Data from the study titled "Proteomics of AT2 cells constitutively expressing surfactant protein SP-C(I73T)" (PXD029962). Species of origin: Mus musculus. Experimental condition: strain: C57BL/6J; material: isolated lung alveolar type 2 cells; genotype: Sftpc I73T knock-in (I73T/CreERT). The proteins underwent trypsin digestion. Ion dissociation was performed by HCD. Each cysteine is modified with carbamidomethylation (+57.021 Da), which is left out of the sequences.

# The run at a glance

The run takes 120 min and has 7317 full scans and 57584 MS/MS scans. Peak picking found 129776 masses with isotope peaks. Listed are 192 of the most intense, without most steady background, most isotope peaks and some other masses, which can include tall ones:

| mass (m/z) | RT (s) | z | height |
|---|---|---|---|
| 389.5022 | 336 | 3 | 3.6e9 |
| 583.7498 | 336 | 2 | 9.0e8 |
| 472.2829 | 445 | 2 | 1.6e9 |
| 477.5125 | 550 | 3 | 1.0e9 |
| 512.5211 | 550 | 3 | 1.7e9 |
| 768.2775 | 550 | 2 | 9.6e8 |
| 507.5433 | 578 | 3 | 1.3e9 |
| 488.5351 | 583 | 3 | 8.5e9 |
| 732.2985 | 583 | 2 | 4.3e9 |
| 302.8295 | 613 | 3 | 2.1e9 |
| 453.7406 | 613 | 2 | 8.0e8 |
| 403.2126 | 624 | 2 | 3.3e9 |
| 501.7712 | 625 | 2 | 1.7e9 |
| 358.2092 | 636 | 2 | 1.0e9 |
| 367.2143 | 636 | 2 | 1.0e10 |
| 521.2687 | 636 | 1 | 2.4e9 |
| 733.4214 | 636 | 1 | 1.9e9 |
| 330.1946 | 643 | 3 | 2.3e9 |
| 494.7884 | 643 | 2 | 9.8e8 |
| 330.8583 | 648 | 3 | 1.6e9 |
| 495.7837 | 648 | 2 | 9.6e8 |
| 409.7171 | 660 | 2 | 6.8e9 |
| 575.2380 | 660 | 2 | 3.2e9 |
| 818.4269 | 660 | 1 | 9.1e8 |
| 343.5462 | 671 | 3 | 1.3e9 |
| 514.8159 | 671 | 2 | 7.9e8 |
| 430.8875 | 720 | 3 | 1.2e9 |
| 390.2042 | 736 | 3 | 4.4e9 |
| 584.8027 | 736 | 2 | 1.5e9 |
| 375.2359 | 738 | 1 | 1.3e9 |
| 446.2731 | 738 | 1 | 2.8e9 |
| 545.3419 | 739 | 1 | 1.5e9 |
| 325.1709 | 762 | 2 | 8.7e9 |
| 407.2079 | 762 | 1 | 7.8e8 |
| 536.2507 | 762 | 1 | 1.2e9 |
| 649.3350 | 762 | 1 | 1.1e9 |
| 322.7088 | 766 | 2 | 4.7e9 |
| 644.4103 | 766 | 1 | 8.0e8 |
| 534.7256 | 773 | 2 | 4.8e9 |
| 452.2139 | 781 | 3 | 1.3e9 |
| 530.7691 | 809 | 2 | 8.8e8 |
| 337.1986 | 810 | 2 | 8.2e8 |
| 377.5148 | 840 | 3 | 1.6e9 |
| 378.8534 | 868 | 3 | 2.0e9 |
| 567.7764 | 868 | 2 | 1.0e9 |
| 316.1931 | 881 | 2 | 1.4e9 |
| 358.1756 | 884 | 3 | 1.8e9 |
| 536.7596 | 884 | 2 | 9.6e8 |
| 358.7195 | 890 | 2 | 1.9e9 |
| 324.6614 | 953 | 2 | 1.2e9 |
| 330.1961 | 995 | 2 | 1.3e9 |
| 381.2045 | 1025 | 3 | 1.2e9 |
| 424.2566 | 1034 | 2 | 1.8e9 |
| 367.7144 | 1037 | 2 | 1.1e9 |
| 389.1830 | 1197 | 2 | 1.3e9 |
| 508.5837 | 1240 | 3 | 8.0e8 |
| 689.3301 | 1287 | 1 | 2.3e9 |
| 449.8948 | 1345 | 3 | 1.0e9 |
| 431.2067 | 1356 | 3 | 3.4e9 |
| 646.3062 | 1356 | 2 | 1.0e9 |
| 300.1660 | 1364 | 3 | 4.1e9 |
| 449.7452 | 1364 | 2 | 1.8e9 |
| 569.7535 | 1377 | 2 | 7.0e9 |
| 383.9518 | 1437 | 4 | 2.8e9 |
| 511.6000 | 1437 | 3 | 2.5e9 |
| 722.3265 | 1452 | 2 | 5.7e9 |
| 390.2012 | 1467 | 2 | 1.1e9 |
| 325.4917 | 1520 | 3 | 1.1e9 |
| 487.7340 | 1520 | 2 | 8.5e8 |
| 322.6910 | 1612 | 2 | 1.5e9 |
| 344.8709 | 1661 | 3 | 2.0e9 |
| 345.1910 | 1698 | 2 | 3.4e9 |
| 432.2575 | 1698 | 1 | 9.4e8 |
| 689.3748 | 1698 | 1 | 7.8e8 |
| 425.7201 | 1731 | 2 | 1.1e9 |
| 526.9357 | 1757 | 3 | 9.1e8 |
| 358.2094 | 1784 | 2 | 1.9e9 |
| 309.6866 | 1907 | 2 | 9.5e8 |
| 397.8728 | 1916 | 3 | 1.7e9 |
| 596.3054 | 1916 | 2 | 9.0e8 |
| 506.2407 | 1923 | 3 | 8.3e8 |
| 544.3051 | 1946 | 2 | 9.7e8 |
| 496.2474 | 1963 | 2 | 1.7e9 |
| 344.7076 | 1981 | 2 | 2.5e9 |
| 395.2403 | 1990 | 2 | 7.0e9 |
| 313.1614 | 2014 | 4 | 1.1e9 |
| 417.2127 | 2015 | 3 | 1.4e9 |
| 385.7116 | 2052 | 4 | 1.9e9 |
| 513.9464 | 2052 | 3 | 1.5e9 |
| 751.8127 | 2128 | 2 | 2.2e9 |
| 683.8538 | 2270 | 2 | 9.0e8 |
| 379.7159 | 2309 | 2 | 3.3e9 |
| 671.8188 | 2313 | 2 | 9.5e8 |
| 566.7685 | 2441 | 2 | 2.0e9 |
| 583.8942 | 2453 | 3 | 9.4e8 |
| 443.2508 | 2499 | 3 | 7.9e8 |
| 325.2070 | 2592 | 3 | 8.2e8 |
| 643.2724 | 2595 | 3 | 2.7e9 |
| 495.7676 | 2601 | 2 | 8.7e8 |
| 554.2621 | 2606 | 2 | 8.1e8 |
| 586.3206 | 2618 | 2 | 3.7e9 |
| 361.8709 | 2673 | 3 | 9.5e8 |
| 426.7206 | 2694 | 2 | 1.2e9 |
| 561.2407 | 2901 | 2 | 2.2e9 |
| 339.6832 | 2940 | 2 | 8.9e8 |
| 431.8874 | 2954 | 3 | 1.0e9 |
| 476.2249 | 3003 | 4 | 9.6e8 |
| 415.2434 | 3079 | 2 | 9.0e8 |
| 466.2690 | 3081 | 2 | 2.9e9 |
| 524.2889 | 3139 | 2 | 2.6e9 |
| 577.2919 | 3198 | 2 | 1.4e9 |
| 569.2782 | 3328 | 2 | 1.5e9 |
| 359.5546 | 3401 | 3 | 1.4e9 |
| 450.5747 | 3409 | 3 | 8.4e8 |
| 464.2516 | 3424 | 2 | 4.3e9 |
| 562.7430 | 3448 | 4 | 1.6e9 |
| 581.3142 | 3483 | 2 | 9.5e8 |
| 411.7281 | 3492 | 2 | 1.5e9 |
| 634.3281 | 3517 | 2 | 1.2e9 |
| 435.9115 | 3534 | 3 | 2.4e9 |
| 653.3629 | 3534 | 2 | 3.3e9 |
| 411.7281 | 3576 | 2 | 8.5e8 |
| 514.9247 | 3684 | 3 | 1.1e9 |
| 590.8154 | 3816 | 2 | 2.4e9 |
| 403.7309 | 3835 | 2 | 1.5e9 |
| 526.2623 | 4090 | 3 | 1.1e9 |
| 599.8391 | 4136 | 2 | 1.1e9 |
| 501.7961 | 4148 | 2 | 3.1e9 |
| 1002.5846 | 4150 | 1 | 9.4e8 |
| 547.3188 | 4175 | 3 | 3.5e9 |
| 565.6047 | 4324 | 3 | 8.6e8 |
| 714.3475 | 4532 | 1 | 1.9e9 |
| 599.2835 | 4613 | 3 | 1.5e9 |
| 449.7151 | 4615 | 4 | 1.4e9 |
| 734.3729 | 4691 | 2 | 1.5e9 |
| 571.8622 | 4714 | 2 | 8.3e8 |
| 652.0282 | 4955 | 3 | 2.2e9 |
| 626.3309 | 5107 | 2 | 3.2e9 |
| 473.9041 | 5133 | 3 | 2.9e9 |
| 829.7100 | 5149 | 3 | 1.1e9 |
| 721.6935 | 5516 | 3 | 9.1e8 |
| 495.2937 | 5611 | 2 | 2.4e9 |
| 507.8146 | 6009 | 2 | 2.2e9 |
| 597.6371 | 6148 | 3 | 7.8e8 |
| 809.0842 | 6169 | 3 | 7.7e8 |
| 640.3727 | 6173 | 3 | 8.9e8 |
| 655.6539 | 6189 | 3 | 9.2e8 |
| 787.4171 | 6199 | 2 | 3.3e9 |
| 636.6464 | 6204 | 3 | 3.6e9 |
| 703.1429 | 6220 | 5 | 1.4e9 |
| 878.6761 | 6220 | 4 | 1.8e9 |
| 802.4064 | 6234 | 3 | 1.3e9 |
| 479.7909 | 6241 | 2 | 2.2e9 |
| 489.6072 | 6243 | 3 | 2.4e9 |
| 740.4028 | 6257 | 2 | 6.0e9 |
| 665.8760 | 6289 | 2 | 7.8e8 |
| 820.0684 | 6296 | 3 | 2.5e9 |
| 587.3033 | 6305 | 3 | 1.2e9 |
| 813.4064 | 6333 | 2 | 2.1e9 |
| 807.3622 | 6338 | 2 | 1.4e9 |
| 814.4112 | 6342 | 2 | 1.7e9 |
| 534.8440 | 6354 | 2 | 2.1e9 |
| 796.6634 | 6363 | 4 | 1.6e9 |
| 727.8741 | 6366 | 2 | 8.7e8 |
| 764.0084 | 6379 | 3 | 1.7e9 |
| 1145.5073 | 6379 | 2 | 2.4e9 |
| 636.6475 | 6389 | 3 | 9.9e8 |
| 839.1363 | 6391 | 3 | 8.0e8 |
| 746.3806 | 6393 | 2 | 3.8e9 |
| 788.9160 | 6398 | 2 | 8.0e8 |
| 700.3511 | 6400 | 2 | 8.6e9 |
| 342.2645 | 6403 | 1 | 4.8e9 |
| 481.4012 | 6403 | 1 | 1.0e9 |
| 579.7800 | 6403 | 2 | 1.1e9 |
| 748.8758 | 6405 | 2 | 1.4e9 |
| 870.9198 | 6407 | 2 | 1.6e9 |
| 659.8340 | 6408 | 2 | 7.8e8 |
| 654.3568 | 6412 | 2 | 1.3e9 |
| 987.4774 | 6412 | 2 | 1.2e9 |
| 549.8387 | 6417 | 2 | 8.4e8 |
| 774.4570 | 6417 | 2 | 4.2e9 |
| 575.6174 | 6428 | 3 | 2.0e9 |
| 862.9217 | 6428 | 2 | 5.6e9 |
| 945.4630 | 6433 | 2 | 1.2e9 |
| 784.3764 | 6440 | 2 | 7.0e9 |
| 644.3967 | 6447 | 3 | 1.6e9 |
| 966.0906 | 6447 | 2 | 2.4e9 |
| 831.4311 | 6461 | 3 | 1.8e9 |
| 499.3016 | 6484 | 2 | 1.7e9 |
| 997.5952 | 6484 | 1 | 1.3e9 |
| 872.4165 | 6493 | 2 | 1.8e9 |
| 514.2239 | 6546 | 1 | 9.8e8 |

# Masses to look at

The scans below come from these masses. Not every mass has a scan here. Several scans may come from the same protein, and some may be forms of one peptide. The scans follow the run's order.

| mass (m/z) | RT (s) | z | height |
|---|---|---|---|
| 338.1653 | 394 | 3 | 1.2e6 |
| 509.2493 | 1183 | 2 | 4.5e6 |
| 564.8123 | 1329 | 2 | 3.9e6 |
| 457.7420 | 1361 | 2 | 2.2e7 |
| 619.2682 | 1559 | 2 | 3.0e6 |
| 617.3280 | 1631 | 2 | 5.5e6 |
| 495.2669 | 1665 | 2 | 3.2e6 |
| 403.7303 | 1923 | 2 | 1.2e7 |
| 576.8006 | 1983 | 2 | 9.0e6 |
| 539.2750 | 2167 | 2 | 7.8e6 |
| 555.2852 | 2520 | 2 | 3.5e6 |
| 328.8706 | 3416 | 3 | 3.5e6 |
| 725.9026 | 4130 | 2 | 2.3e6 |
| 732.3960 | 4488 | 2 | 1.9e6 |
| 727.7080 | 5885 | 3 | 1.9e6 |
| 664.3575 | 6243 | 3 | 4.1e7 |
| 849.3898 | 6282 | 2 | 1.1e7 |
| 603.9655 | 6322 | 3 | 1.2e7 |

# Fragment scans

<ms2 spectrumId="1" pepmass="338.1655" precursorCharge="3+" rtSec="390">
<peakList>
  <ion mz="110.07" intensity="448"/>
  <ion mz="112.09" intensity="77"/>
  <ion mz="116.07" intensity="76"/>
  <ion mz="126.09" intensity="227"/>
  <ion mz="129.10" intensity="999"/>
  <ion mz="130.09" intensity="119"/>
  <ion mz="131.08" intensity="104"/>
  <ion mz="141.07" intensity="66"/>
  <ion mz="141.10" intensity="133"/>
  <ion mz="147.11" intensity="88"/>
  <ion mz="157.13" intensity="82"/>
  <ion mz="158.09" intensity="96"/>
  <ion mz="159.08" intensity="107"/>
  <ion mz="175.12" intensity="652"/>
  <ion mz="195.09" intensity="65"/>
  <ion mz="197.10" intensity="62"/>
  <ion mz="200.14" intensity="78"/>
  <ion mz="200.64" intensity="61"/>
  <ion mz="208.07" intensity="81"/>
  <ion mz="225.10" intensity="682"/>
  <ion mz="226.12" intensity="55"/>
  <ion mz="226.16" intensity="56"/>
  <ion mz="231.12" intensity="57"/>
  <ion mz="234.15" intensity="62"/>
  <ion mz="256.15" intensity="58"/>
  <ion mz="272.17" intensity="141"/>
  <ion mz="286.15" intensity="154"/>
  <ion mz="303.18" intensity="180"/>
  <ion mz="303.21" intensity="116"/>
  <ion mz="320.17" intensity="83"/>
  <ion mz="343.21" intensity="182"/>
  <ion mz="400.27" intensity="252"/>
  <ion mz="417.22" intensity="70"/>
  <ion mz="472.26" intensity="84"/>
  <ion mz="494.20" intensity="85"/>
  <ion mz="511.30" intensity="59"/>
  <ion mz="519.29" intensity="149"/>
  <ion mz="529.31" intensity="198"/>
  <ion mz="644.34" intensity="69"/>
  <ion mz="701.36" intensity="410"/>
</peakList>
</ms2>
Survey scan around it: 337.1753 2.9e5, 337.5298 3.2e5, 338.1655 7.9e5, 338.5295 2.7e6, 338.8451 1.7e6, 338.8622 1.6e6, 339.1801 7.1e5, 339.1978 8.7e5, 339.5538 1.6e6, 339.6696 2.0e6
Matched peaks: 175.12 (y1), 303.18 (y2), 417.22 (y3), 225.10 (b2), 158.09 (y1-17), 286.15 (y2-17), 320.17 (b3-18), 197.10 (a2), 110.07 (Imm-H), 112.09 (Imm-R-17)
Proposed peptides:
* SHIEENQR - 95%
Apparently also in the isolation window: LAKGDEPKR (3+), giving 303.21 (y2), 400.27 (y3), 529.31 (y4), 644.34 (y5), 701.36 (y6)

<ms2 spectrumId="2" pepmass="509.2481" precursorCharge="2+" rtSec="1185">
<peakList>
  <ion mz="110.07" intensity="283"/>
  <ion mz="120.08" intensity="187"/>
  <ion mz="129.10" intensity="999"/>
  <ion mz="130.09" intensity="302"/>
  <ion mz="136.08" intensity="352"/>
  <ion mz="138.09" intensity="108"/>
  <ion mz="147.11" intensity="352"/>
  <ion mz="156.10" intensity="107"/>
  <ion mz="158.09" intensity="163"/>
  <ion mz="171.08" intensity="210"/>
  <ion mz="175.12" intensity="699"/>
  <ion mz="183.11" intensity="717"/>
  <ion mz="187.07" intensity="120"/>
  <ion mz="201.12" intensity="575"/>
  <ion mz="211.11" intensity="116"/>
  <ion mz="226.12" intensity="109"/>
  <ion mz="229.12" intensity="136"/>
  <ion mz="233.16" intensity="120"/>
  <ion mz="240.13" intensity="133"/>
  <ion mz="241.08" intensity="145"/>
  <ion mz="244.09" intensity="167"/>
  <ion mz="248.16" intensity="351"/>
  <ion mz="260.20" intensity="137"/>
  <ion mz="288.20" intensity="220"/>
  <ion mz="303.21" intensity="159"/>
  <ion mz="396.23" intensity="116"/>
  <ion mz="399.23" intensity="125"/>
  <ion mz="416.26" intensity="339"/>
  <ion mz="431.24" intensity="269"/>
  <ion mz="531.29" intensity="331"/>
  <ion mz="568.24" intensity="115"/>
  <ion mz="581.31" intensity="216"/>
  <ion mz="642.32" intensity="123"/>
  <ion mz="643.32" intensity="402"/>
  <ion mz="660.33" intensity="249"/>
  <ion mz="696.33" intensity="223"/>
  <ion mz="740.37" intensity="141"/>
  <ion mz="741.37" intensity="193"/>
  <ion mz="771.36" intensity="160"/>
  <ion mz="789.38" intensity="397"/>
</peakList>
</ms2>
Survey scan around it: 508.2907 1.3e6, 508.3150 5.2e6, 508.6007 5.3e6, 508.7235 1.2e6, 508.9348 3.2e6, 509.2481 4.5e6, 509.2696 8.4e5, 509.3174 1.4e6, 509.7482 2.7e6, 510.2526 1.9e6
Matched peaks: 175.12 (y1), 288.20 (y2), 416.26 (y3), 531.29 (y4), 660.33 (y5), 789.38 (y6), 229.12 (b2), 158.09 (y1-17), 399.23 (y3-17), 642.32 (y5-18), 771.36 (y6-18), 211.11 (b2-18), 201.12 (a2)
Proposed peptides:
* EVEEDQLR - 99%

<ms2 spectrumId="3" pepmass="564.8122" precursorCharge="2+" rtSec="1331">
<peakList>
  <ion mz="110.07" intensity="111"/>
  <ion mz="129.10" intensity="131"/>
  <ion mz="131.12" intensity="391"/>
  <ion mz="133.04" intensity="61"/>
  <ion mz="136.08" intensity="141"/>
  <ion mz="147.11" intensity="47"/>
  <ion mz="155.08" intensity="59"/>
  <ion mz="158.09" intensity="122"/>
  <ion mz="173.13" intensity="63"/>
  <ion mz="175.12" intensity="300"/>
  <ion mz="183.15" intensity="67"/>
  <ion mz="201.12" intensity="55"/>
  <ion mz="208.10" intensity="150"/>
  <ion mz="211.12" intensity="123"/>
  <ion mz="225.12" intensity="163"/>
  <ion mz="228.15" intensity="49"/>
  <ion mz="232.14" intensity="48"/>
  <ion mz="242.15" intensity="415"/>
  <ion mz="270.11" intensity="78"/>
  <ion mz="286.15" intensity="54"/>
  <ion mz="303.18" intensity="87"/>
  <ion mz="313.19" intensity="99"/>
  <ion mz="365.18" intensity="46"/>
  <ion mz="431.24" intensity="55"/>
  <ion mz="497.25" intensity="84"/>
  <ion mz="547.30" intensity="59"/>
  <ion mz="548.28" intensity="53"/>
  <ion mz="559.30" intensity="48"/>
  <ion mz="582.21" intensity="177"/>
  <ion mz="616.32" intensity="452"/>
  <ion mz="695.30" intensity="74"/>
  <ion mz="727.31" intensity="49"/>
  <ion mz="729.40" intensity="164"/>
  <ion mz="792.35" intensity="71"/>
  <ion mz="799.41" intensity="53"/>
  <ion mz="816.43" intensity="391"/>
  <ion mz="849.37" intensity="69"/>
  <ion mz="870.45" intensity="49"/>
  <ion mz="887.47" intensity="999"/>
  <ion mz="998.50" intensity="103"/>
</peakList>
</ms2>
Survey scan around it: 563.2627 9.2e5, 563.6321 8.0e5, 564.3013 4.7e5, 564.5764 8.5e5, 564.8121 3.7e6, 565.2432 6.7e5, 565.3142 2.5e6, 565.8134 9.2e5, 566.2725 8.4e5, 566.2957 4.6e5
Matched peaks: 175.12 (y1), 303.18 (y2), 431.24 (y3), 559.30 (y4), 616.32 (y5), 729.40 (y6), 816.43 (y7), 887.47 (y8), 242.15 (b2), 313.19 (b3), 158.09 (y1-17), 286.15 (y2-17), 799.41 (y7-17), 870.45 (y8-17), 998.50 (y9-17), 225.12 (b2-17), 173.13 (int. SL-28), 201.12 (int. SL)
Proposed peptides:
* LQASLGQQQR - 99%

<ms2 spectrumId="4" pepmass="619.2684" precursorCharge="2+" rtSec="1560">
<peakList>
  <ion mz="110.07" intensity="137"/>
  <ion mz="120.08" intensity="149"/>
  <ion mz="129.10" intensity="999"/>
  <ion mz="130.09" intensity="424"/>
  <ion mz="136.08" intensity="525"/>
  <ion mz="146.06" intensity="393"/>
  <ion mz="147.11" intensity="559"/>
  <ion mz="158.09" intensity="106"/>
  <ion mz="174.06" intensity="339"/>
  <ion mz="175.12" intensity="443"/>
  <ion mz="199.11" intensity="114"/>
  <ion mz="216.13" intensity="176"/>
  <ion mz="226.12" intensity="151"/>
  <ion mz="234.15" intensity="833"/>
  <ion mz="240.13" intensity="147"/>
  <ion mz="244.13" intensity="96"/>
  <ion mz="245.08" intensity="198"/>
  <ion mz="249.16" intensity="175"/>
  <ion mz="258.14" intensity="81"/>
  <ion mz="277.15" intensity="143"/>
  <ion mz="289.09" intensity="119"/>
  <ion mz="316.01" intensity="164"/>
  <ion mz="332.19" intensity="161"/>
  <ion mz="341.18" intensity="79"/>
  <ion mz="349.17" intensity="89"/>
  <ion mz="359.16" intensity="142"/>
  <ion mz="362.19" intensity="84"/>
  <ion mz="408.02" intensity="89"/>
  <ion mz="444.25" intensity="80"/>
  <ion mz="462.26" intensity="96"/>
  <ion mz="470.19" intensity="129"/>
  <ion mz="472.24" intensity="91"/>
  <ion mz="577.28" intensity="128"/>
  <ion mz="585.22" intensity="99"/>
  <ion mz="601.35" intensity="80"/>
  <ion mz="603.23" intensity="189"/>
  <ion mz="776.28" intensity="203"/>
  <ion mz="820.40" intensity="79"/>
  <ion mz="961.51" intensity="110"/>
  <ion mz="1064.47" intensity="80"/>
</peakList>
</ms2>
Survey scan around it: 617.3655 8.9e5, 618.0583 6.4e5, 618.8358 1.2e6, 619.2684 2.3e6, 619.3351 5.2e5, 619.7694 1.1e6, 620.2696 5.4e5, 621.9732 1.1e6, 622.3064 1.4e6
Matched peaks: 147.11 (y1), 234.15 (y2), 349.17 (y3), 462.26 (y4), 577.28 (y5), 820.40 (y7), 1064.47 (y9), 174.06 (b1), 289.09 (b2), 776.28 (b6), 129.10 (y1-18), 130.09 (y1-17), 216.13 (y2-18), 444.25 (y4-18), 146.06 (a1), 244.13 (int. DK), 245.08 (int. DE), 359.16 (int. DKD), 472.24 (int. DKDI)
Proposed peptides:
* (+42.01)-MDEDKDIDSK - 99%

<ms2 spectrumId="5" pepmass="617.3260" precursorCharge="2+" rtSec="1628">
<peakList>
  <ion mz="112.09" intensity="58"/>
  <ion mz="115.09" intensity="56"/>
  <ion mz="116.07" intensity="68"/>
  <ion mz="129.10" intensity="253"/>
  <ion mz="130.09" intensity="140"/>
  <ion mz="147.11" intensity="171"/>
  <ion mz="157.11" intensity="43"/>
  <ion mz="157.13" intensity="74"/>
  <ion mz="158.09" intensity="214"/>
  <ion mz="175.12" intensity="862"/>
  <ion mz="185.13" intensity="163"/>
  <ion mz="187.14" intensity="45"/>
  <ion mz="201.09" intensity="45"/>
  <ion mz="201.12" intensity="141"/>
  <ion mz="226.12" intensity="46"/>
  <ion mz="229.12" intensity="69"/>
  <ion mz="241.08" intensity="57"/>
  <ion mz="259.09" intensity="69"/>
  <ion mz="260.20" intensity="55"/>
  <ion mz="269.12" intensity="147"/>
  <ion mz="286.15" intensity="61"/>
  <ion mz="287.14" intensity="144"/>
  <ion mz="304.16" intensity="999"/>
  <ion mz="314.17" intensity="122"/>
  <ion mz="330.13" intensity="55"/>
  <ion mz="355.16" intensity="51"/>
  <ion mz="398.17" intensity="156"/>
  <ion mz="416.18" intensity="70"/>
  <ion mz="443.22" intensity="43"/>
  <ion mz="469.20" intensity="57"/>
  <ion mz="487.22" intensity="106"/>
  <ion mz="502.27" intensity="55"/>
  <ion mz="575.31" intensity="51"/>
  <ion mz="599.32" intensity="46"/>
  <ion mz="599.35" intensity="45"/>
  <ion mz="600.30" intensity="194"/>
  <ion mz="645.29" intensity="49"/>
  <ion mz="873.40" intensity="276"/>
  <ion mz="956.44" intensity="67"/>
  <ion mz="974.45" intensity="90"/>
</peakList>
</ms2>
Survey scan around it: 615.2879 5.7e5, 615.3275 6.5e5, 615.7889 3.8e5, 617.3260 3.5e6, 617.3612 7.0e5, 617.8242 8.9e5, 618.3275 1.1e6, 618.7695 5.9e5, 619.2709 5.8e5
Matched peaks: none made
Proposed peptides: unassigned

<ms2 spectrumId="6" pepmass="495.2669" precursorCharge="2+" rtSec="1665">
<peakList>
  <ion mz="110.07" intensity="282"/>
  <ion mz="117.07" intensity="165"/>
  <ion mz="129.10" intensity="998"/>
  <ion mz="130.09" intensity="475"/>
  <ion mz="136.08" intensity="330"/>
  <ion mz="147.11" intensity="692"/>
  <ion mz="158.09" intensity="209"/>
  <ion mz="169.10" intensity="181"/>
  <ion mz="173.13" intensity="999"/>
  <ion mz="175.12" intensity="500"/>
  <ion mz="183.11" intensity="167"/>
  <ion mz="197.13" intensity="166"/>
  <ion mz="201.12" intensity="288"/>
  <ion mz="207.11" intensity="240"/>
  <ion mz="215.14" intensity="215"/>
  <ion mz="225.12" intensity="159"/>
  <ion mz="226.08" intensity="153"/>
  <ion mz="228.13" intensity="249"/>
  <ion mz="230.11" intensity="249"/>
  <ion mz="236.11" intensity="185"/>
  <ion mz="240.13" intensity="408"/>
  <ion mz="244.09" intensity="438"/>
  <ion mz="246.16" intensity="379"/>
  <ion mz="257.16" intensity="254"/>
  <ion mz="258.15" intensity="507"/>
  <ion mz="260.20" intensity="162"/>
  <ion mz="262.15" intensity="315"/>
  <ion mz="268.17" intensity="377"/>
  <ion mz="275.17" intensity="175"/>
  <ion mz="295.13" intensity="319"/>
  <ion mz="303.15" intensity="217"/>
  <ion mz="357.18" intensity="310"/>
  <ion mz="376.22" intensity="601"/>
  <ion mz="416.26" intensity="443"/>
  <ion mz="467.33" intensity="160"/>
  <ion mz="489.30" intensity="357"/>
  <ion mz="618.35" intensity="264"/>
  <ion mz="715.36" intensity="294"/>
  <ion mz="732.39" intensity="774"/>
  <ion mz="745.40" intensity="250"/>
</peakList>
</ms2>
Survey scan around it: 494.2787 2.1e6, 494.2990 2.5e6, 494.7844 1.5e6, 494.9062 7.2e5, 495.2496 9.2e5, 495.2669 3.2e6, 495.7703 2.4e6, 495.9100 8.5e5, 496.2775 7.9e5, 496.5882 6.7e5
Matched peaks: 147.11 (y1), 275.17 (y2), 376.22 (y3), 489.30 (y4), 618.35 (y5), 732.39 (y6), 258.15 (b3), 715.36 (b7), 129.10 (y1-18), 130.09 (y1-17), 257.16 (y2-18), 240.13 (b3-18), 117.07 (a2), 357.18 (int. INE)
Proposed peptides:
* GSINELTQK - 99%

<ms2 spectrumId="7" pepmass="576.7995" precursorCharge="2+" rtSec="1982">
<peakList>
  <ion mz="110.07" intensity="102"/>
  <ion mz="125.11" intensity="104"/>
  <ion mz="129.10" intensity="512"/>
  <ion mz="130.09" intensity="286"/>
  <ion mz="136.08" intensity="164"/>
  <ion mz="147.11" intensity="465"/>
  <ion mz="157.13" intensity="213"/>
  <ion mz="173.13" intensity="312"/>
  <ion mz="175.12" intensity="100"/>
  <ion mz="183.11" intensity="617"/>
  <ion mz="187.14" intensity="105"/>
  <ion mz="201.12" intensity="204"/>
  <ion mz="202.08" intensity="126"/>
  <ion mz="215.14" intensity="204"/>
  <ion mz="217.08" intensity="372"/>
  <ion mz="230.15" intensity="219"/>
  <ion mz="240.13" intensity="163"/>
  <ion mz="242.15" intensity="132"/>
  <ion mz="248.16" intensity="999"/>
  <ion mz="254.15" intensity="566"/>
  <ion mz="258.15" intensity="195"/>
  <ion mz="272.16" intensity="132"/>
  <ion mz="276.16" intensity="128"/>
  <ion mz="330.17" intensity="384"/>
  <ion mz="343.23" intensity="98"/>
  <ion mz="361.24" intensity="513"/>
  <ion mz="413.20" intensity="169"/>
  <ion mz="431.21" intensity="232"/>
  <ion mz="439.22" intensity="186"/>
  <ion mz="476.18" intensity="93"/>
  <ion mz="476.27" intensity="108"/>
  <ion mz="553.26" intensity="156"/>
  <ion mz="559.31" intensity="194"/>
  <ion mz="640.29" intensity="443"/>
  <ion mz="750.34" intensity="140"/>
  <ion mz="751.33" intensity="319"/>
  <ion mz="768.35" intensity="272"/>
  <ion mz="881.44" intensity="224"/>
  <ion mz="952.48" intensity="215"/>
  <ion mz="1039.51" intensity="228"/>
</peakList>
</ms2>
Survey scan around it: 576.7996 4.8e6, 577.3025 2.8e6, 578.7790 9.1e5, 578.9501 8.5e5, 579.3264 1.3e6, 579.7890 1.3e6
Matched peaks: 147.11 (y1), 276.16 (y2), 439.22 (y3), 553.26 (y4), 640.29 (y5), 768.35 (y6), 881.44 (y7), 952.48 (y8), 1039.51 (y9), 201.12 (b2), 272.16 (b3), 129.10 (y1-18), 130.09 (y1-17), 258.15 (y2-18), 750.34 (y6-18), 751.33 (y6-17), 183.11 (b2-18), 254.15 (b3-18), 173.13 (a2), 202.08 (int. SN), 242.15 (int. LQ), 136.08 (Imm-Y)
Proposed peptides:
* LSALQSNYEK - 99%

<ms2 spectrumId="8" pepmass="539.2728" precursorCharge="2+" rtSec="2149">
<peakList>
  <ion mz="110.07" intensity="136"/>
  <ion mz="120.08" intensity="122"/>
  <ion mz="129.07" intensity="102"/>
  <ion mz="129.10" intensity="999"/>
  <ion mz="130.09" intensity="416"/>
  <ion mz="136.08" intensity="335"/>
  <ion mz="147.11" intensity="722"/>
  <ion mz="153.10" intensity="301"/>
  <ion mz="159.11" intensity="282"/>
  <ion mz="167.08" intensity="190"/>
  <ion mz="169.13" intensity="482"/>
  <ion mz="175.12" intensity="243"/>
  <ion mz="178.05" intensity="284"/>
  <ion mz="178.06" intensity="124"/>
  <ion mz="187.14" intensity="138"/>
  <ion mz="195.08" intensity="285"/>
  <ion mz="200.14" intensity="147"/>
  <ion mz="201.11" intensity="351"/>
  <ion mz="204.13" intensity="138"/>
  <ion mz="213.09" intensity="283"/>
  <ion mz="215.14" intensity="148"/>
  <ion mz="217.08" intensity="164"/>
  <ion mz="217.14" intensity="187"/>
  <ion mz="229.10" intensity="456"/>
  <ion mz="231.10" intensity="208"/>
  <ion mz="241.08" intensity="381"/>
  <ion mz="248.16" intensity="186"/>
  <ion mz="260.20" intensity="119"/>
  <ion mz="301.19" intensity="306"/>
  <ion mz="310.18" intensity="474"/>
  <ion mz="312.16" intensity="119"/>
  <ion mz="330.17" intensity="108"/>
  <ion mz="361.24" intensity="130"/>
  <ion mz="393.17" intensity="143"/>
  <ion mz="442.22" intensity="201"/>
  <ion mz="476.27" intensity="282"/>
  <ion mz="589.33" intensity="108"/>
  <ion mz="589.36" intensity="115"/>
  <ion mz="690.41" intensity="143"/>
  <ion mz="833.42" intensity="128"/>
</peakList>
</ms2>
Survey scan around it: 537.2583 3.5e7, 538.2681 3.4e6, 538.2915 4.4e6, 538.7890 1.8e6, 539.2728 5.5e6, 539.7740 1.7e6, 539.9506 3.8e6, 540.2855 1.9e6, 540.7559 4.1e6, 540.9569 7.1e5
Matched peaks: 147.11 (y1), 260.20 (y2), 361.24 (y3), 476.27 (y4), 589.36 (y5), 690.41 (y6), 129.10 (y1-18), 130.09 (y1-17), 241.08 (b2-18), 231.10 (a2), 312.16 (int. TLD-18), 330.17 (int. TLD)
Proposed peptides:
* EEETLDTIK - 99%

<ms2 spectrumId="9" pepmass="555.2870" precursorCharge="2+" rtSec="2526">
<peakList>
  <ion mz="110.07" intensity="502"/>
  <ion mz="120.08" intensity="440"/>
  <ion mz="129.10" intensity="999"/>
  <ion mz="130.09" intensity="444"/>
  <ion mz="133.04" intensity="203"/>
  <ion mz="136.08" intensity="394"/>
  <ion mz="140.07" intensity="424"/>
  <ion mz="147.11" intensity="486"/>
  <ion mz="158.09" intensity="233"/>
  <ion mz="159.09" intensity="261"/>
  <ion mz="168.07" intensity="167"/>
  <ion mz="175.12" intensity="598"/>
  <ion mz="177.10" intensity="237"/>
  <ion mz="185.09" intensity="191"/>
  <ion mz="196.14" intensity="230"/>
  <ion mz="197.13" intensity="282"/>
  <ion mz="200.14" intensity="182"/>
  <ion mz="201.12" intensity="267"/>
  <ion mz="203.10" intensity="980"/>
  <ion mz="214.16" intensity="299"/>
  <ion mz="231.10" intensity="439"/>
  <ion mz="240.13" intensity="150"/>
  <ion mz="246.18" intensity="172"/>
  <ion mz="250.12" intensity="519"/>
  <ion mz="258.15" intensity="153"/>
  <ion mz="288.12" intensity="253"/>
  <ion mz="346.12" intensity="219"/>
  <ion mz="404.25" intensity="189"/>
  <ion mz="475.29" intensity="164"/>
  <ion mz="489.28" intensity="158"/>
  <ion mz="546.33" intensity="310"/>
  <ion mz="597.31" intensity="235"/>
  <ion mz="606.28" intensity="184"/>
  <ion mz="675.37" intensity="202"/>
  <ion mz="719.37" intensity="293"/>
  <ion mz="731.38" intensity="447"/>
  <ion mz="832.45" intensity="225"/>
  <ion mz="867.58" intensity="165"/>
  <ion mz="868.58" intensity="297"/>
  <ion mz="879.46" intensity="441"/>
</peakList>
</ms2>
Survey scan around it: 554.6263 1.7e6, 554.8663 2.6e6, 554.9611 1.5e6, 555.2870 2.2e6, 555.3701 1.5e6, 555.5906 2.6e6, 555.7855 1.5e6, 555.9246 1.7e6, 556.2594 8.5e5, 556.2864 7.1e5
Matched peaks: 147.11 (y1), 404.25 (y3), 719.37 (y5), 129.10 (y1-18), 130.09 (y1-17), 258.15 (y2-18), 120.08 (Imm-F), 159.09 (Imm-W)
Proposed peptides:
* KFDEWKEK - 90%

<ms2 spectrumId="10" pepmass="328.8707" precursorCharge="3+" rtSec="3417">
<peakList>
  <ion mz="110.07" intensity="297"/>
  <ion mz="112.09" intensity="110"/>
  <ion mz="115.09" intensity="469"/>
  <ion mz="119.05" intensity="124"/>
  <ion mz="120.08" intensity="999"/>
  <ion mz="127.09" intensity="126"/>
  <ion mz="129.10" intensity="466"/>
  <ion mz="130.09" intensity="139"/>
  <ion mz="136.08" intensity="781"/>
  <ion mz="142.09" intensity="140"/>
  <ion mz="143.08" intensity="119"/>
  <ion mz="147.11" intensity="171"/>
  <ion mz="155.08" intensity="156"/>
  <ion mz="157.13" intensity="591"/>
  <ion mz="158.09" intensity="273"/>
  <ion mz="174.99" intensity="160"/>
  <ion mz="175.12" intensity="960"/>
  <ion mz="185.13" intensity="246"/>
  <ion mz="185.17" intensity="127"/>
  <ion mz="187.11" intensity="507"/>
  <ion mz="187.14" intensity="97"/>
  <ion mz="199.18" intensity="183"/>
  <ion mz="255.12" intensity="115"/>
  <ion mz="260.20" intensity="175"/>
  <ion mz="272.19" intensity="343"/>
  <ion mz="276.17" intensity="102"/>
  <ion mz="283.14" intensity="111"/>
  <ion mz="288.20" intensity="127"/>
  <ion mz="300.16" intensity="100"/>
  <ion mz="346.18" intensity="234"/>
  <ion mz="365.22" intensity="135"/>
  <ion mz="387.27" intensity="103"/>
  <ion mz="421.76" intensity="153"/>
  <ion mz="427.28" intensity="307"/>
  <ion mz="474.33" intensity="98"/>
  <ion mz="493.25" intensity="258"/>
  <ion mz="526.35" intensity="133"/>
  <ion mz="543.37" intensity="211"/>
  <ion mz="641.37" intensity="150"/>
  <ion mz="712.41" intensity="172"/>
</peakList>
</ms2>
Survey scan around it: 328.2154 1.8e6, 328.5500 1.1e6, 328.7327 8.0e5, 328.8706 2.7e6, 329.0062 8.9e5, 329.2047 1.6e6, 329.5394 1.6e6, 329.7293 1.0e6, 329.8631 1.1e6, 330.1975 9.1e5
Matched peaks: 175.12 (y1), 543.37 (y4), 272.19 (y4(2+)), 365.22 (y6(2+)), 421.76 (y7(2+)), 143.08 (b2), 158.09 (y1-17), 427.28 (y3-17), 526.35 (y4-17), 641.37 (y5-17), 712.41 (y6-17), 115.09 (a2), 300.16 (int. LAD), 112.09 (Imm-R-17)
Proposed peptides:
* AALADVLRR - 99%

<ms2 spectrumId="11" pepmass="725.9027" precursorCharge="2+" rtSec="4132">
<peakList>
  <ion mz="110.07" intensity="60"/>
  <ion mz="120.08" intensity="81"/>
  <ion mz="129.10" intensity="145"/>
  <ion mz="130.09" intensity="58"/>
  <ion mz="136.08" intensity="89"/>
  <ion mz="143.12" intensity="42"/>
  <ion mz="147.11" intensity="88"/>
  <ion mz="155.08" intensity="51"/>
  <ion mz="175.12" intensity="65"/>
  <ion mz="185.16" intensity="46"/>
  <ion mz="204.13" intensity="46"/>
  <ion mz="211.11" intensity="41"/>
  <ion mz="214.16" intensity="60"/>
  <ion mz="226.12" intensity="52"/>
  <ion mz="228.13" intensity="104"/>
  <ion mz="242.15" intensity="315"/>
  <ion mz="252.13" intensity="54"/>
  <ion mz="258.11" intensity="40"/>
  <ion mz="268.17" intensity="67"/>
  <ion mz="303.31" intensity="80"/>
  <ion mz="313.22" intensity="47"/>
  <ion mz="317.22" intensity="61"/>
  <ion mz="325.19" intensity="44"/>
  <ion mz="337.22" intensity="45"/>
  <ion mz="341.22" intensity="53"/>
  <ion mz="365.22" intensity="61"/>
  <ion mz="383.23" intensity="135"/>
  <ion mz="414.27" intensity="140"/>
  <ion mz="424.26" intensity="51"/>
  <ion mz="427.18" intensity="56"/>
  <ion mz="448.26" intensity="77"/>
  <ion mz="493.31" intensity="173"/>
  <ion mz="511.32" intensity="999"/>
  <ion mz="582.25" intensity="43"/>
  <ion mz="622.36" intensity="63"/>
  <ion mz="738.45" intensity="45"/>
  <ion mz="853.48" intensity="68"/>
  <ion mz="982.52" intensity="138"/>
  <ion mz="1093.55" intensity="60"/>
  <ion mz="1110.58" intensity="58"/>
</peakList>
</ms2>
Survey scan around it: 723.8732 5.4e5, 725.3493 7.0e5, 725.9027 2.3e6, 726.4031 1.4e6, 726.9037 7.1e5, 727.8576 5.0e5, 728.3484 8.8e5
Matched peaks: 147.11 (y1), 317.22 (y3), 414.27 (y4), 511.32 (y5), 738.45 (y7), 853.48 (y8), 982.52 (y9), 1110.58 (y10), 242.15 (b3), 341.22 (b4), 129.10 (y1-18), 130.09 (y1-17), 622.36 (y6-17), 1093.55 (y10-17), 214.16 (a3), 313.22 (a4), 155.08 (int. PG), 226.12 (int. QP), 228.13 (int. VQ), 252.13 (int. PPG), 258.11 (int. QE), 268.17 (int. PGL), 325.19 (int. VQP), 365.22 (int. PPGL)
Proposed peptides:
* AGIVQEDVQPPGLK - 99%

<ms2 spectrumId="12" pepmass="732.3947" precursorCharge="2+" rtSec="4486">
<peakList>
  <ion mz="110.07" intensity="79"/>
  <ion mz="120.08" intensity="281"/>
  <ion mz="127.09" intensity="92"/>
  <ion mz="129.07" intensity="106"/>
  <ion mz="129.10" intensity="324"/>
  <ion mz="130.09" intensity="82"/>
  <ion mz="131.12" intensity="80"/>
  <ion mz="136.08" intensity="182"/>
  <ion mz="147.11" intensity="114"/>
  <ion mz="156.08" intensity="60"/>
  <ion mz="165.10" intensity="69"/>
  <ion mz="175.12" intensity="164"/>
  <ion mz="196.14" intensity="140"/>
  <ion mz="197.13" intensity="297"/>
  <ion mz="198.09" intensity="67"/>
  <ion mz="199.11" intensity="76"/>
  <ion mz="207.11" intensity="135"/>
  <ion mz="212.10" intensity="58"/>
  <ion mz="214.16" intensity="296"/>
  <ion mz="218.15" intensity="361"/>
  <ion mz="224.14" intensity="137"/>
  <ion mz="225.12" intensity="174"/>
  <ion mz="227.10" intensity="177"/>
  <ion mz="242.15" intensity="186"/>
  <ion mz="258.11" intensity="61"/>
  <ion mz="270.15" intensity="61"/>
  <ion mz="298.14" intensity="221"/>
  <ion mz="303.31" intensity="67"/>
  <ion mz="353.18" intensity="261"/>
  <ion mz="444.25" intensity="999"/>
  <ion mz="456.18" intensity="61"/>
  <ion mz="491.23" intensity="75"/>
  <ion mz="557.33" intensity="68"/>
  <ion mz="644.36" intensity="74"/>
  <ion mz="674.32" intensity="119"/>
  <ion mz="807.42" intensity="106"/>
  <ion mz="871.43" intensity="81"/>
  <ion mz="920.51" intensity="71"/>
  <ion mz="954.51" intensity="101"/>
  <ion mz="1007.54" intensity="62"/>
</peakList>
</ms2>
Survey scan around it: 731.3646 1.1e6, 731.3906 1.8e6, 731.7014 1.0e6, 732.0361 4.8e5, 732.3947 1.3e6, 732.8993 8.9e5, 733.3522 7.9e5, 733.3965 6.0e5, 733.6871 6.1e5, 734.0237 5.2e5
Matched peaks: 147.11 (y1), 218.15 (y2), 444.25 (y4), 557.33 (y5), 644.36 (y6), 807.42 (y7), 920.51 (y8), 1007.54 (y9), 242.15 (b2), 129.10 (y1-18), 130.09 (y1-17), 224.14 (b2-18), 225.12 (b2-17), 353.18 (b3-17), 214.16 (a2), 199.11 (int. PE-28), 227.10 (int. PE), 298.14 (int. PEA), 136.08 (Imm-Y)
Proposed peptides:
* QLQSSLYSIPEAK - 99%

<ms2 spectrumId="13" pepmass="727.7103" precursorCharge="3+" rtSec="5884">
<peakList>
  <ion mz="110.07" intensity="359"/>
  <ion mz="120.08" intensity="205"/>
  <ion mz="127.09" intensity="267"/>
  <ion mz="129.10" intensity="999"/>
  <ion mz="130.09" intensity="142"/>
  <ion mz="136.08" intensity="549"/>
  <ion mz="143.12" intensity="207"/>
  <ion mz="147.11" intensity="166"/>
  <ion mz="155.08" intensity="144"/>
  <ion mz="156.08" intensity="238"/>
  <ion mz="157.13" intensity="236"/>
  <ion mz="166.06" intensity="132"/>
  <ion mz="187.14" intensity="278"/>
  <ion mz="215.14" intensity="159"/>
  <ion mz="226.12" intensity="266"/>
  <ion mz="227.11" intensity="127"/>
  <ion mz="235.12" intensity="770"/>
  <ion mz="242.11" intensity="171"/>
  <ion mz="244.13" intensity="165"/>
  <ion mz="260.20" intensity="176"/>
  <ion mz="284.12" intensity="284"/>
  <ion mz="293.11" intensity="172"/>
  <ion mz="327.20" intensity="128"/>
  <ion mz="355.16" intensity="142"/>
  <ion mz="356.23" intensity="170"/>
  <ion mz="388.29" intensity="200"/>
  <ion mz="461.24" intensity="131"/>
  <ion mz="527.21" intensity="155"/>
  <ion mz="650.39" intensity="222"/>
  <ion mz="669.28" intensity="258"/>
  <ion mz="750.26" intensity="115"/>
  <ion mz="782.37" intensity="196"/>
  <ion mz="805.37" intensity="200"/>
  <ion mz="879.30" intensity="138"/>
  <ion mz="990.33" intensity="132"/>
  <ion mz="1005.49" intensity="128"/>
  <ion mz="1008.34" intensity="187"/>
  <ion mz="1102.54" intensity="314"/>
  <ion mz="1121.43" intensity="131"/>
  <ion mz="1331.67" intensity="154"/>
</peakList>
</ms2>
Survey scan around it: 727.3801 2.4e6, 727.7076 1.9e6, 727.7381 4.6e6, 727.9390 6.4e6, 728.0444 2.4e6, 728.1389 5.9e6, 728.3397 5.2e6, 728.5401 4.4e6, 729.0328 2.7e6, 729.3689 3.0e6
Matched peaks: 147.11 (y1), 461.24 (y4), 805.37 (y7), 1005.49 (y9), 1102.54 (y10), 782.37 (b9), 129.10 (y1-18), 130.09 (y1-17), 157.13 (a2)
Proposed peptides:
* AIPGEAGDAAILPSLSQEGQEK - 90%

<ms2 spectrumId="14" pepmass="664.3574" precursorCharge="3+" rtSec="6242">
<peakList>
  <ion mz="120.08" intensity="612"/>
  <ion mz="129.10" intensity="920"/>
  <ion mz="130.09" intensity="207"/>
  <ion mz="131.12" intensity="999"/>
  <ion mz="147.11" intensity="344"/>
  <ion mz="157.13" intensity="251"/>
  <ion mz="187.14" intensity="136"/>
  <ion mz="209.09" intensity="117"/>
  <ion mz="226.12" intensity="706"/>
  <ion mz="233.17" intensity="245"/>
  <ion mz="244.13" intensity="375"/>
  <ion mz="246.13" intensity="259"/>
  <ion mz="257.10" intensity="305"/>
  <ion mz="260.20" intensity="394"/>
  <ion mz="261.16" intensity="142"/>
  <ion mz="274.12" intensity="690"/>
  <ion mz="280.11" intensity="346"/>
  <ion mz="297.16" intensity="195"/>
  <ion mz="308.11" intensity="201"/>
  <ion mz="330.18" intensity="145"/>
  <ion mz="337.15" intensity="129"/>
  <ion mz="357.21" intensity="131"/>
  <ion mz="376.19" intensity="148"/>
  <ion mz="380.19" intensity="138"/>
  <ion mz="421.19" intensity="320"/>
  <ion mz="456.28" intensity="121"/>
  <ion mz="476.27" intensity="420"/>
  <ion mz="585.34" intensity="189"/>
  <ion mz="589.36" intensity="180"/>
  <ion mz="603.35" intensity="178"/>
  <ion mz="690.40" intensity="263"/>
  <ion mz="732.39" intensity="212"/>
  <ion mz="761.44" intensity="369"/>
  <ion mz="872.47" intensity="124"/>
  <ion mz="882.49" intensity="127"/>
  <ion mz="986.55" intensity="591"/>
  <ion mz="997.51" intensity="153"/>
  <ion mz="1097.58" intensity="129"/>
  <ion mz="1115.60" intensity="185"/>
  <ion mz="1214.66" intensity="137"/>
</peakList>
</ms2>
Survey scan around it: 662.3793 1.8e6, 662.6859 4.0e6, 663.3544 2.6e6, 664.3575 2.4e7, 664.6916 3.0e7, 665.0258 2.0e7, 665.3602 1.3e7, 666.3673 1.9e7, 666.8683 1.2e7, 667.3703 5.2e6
Matched peaks: 147.11 (y1), 260.20 (y2), 476.27 (y4), 589.36 (y5), 690.40 (y6), 761.44 (y7), 986.55 (y9), 1115.60 (y10), 1214.66 (y11), 274.12 (b2), 421.19 (b3), 129.10 (y1-18), 130.09 (y1-17), 872.47 (y8-17), 1097.58 (y10-18), 380.19 (b6-18(2+)), 246.13 (a2), 226.12 (int. PQ), 233.17 (int. FL-28), 244.13 (int. DK), 261.16 (int. FL), 280.11 (int. CF-28), 297.16 (int. PQA), 308.11 (int. CF), 357.21 (int. LDK), 376.19 (int. FLD), 456.28 (int. LDKV), 120.08 (Imm-F)
Proposed peptides:
* LCFLDKVEPQATISEIK - 99%

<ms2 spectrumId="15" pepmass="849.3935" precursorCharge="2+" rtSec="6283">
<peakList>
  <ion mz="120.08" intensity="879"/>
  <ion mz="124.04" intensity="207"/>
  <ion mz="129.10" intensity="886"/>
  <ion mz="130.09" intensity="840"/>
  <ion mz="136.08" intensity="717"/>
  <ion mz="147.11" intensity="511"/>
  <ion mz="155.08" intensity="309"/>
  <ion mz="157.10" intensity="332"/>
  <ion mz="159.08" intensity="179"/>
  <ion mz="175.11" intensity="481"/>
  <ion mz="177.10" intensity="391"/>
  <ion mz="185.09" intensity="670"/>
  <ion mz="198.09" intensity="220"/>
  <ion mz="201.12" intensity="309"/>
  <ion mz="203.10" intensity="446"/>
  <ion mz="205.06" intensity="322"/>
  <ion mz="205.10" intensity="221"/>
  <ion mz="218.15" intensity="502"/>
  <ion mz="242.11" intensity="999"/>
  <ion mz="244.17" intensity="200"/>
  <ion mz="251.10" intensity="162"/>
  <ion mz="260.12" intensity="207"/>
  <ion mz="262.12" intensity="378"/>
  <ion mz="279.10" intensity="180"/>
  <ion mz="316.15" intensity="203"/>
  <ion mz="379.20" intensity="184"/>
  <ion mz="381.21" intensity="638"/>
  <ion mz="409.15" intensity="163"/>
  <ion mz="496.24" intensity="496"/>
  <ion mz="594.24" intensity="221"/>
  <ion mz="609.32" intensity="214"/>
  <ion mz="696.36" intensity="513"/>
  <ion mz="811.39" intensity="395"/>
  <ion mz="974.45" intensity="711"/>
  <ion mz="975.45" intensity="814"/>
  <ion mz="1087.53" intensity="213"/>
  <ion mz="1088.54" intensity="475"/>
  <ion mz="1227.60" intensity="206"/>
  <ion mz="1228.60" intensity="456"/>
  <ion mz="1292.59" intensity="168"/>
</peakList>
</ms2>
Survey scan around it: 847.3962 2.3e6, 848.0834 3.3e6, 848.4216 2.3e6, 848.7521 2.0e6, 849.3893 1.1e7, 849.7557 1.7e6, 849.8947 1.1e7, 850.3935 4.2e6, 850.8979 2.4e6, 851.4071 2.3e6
Matched peaks: 147.11 (y1), 218.15 (y2), 381.21 (y3), 496.24 (y4), 609.32 (y5), 696.36 (y6), 811.39 (y7), 974.45 (y8), 1087.53 (y9), 203.10 (b2), 260.12 (b3), 129.10 (y1-18), 130.09 (y1-17), 201.12 (y2-17), 1227.60 (y11-64), 185.09 (b2-18), 242.11 (b3-18), 175.11 (a2), 159.08 (int. TG), 177.10 (int. GF-28), 205.06 (int. GM(+15.99)), 205.10 (int. GF), 251.10 (int. YD-28), 262.12 (int. GFG), 279.10 (int. YD), 316.15 (int. DSL), 409.15 (int. GFGM(+15.99)), 120.08 (Imm-F), 136.08 (Imm-Y), 975.45 (y8 M+1)
Proposed peptides:
* TTGFGM(+15.99)IYDSLDYAK - 99%

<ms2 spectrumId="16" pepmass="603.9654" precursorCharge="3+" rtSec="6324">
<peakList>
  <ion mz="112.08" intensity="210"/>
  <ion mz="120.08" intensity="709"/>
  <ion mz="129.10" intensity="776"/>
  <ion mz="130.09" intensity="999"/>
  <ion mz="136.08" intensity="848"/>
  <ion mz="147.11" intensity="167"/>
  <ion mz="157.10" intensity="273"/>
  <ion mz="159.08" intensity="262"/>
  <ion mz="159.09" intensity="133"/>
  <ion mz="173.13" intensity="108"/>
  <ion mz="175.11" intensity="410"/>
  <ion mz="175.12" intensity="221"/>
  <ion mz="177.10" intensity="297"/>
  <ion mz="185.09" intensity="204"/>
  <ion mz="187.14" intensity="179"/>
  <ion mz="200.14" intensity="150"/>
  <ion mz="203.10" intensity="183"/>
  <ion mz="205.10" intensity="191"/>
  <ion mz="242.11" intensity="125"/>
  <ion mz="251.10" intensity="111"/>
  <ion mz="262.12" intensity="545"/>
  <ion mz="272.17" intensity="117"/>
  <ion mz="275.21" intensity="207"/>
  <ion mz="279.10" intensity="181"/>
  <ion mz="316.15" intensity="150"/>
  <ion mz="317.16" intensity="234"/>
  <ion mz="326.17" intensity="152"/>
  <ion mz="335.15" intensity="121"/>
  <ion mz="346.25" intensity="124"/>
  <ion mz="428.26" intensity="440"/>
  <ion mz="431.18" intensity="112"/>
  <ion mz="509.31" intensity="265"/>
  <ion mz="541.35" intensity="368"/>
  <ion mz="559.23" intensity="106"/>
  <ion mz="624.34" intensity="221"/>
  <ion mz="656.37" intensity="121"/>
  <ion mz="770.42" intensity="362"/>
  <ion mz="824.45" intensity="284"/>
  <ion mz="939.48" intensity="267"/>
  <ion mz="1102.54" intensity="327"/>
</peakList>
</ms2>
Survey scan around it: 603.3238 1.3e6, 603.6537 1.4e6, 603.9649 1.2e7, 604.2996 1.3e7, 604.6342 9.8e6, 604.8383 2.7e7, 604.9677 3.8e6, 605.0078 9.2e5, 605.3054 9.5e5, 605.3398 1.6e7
Matched peaks: 147.11 (y1), 275.21 (y2), 346.25 (y3), 509.31 (y4), 624.34 (y5), 824.45 (y7), 939.48 (y8), 1102.54 (y9), 203.10 (b2), 129.10 (y1-18), 130.09 (y1-17), 185.09 (b2-18), 242.11 (b3-18), 175.11 (a2), 159.08 (int. TG), 177.10 (int. GF-28), 200.14 (int. AK), 205.10 (int. GF), 251.10 (int. YD-28), 262.12 (int. GFG), 279.10 (int. YD), 316.15 (int. DSL), 431.18 (int. DSLD), 120.08 (Imm-F), 136.08 (Imm-Y)
Proposed peptides:
* TTGFGMIYDSLDYAKK - 99%

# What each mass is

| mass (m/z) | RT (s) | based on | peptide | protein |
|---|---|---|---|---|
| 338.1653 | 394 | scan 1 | SHIEENQR | Rmdn3 |
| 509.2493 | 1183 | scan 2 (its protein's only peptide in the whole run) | EVEEDQLR | Cimip2b (rests on one peptide) |
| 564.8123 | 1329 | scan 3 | LQASLGQQQR | Dzip1l |
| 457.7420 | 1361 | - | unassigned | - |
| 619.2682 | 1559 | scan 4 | (+42.01)-MDEDKDIDSK | Ccdc181 |
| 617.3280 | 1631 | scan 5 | unassigned | - |
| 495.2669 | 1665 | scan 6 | GSINELTQK | Eea1 |
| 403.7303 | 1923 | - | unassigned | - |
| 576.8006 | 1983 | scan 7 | LSALQSNYEK | Eea1 |
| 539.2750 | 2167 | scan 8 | EEETLDTIK | Ddx19a |
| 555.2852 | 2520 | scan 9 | KFDEWKEK | Dzip1l |
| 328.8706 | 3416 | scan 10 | AALADVLRR | Eml4 |
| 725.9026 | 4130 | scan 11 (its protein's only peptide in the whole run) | AGIVQEDVQPPGLK | Smim20 (rests on one peptide) |
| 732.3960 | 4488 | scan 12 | QLQSSLYSIPEAK | Ccdc181 |
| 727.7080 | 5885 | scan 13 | AIPGEAGDAAILPSLSQEGQEK | Rmdn3 |
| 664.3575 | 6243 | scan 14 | LCFLDKVEPQATISEIK | Tecr |
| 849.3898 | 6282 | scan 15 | TTGFGM(+15.99)IYDSLDYAK | Rps24 |
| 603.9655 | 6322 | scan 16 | TTGFGMIYDSLDYAKK | Rps24 |

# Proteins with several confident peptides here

- Scans 1 and 13: 2 peptides of Regulator of microtubule dynamics protein 3 (Rmdn3, Q3UJU9). These scans cover residues 68-89 and 128-135 of its 470 residues.
- Scans 3 and 9: 2 peptides of Cilium assembly protein DZIP1L (Dzip1l, Q499E4). These scans cover residues 115-124 and 250-257 of its 774 residues.
- Scans 4 and 12: 2 peptides of Coiled-coil domain-containing protein 181 (Ccdc181, Q80ZU5). These scans cover residues 1-10 and 488-500 of its 509 residues.
- Scans 6 and 7: 2 peptides of Early endosome antigen 1 (Eea1, Q8BL66). These scans cover residues 295-303 and 1014-1023 of its 1411 residues.
- Scans 15 and 16: 2 peptides of Small ribosomal subunit protein eS24 (Rps24, P62849). These scans cover residues 69-84 of its 133 residues.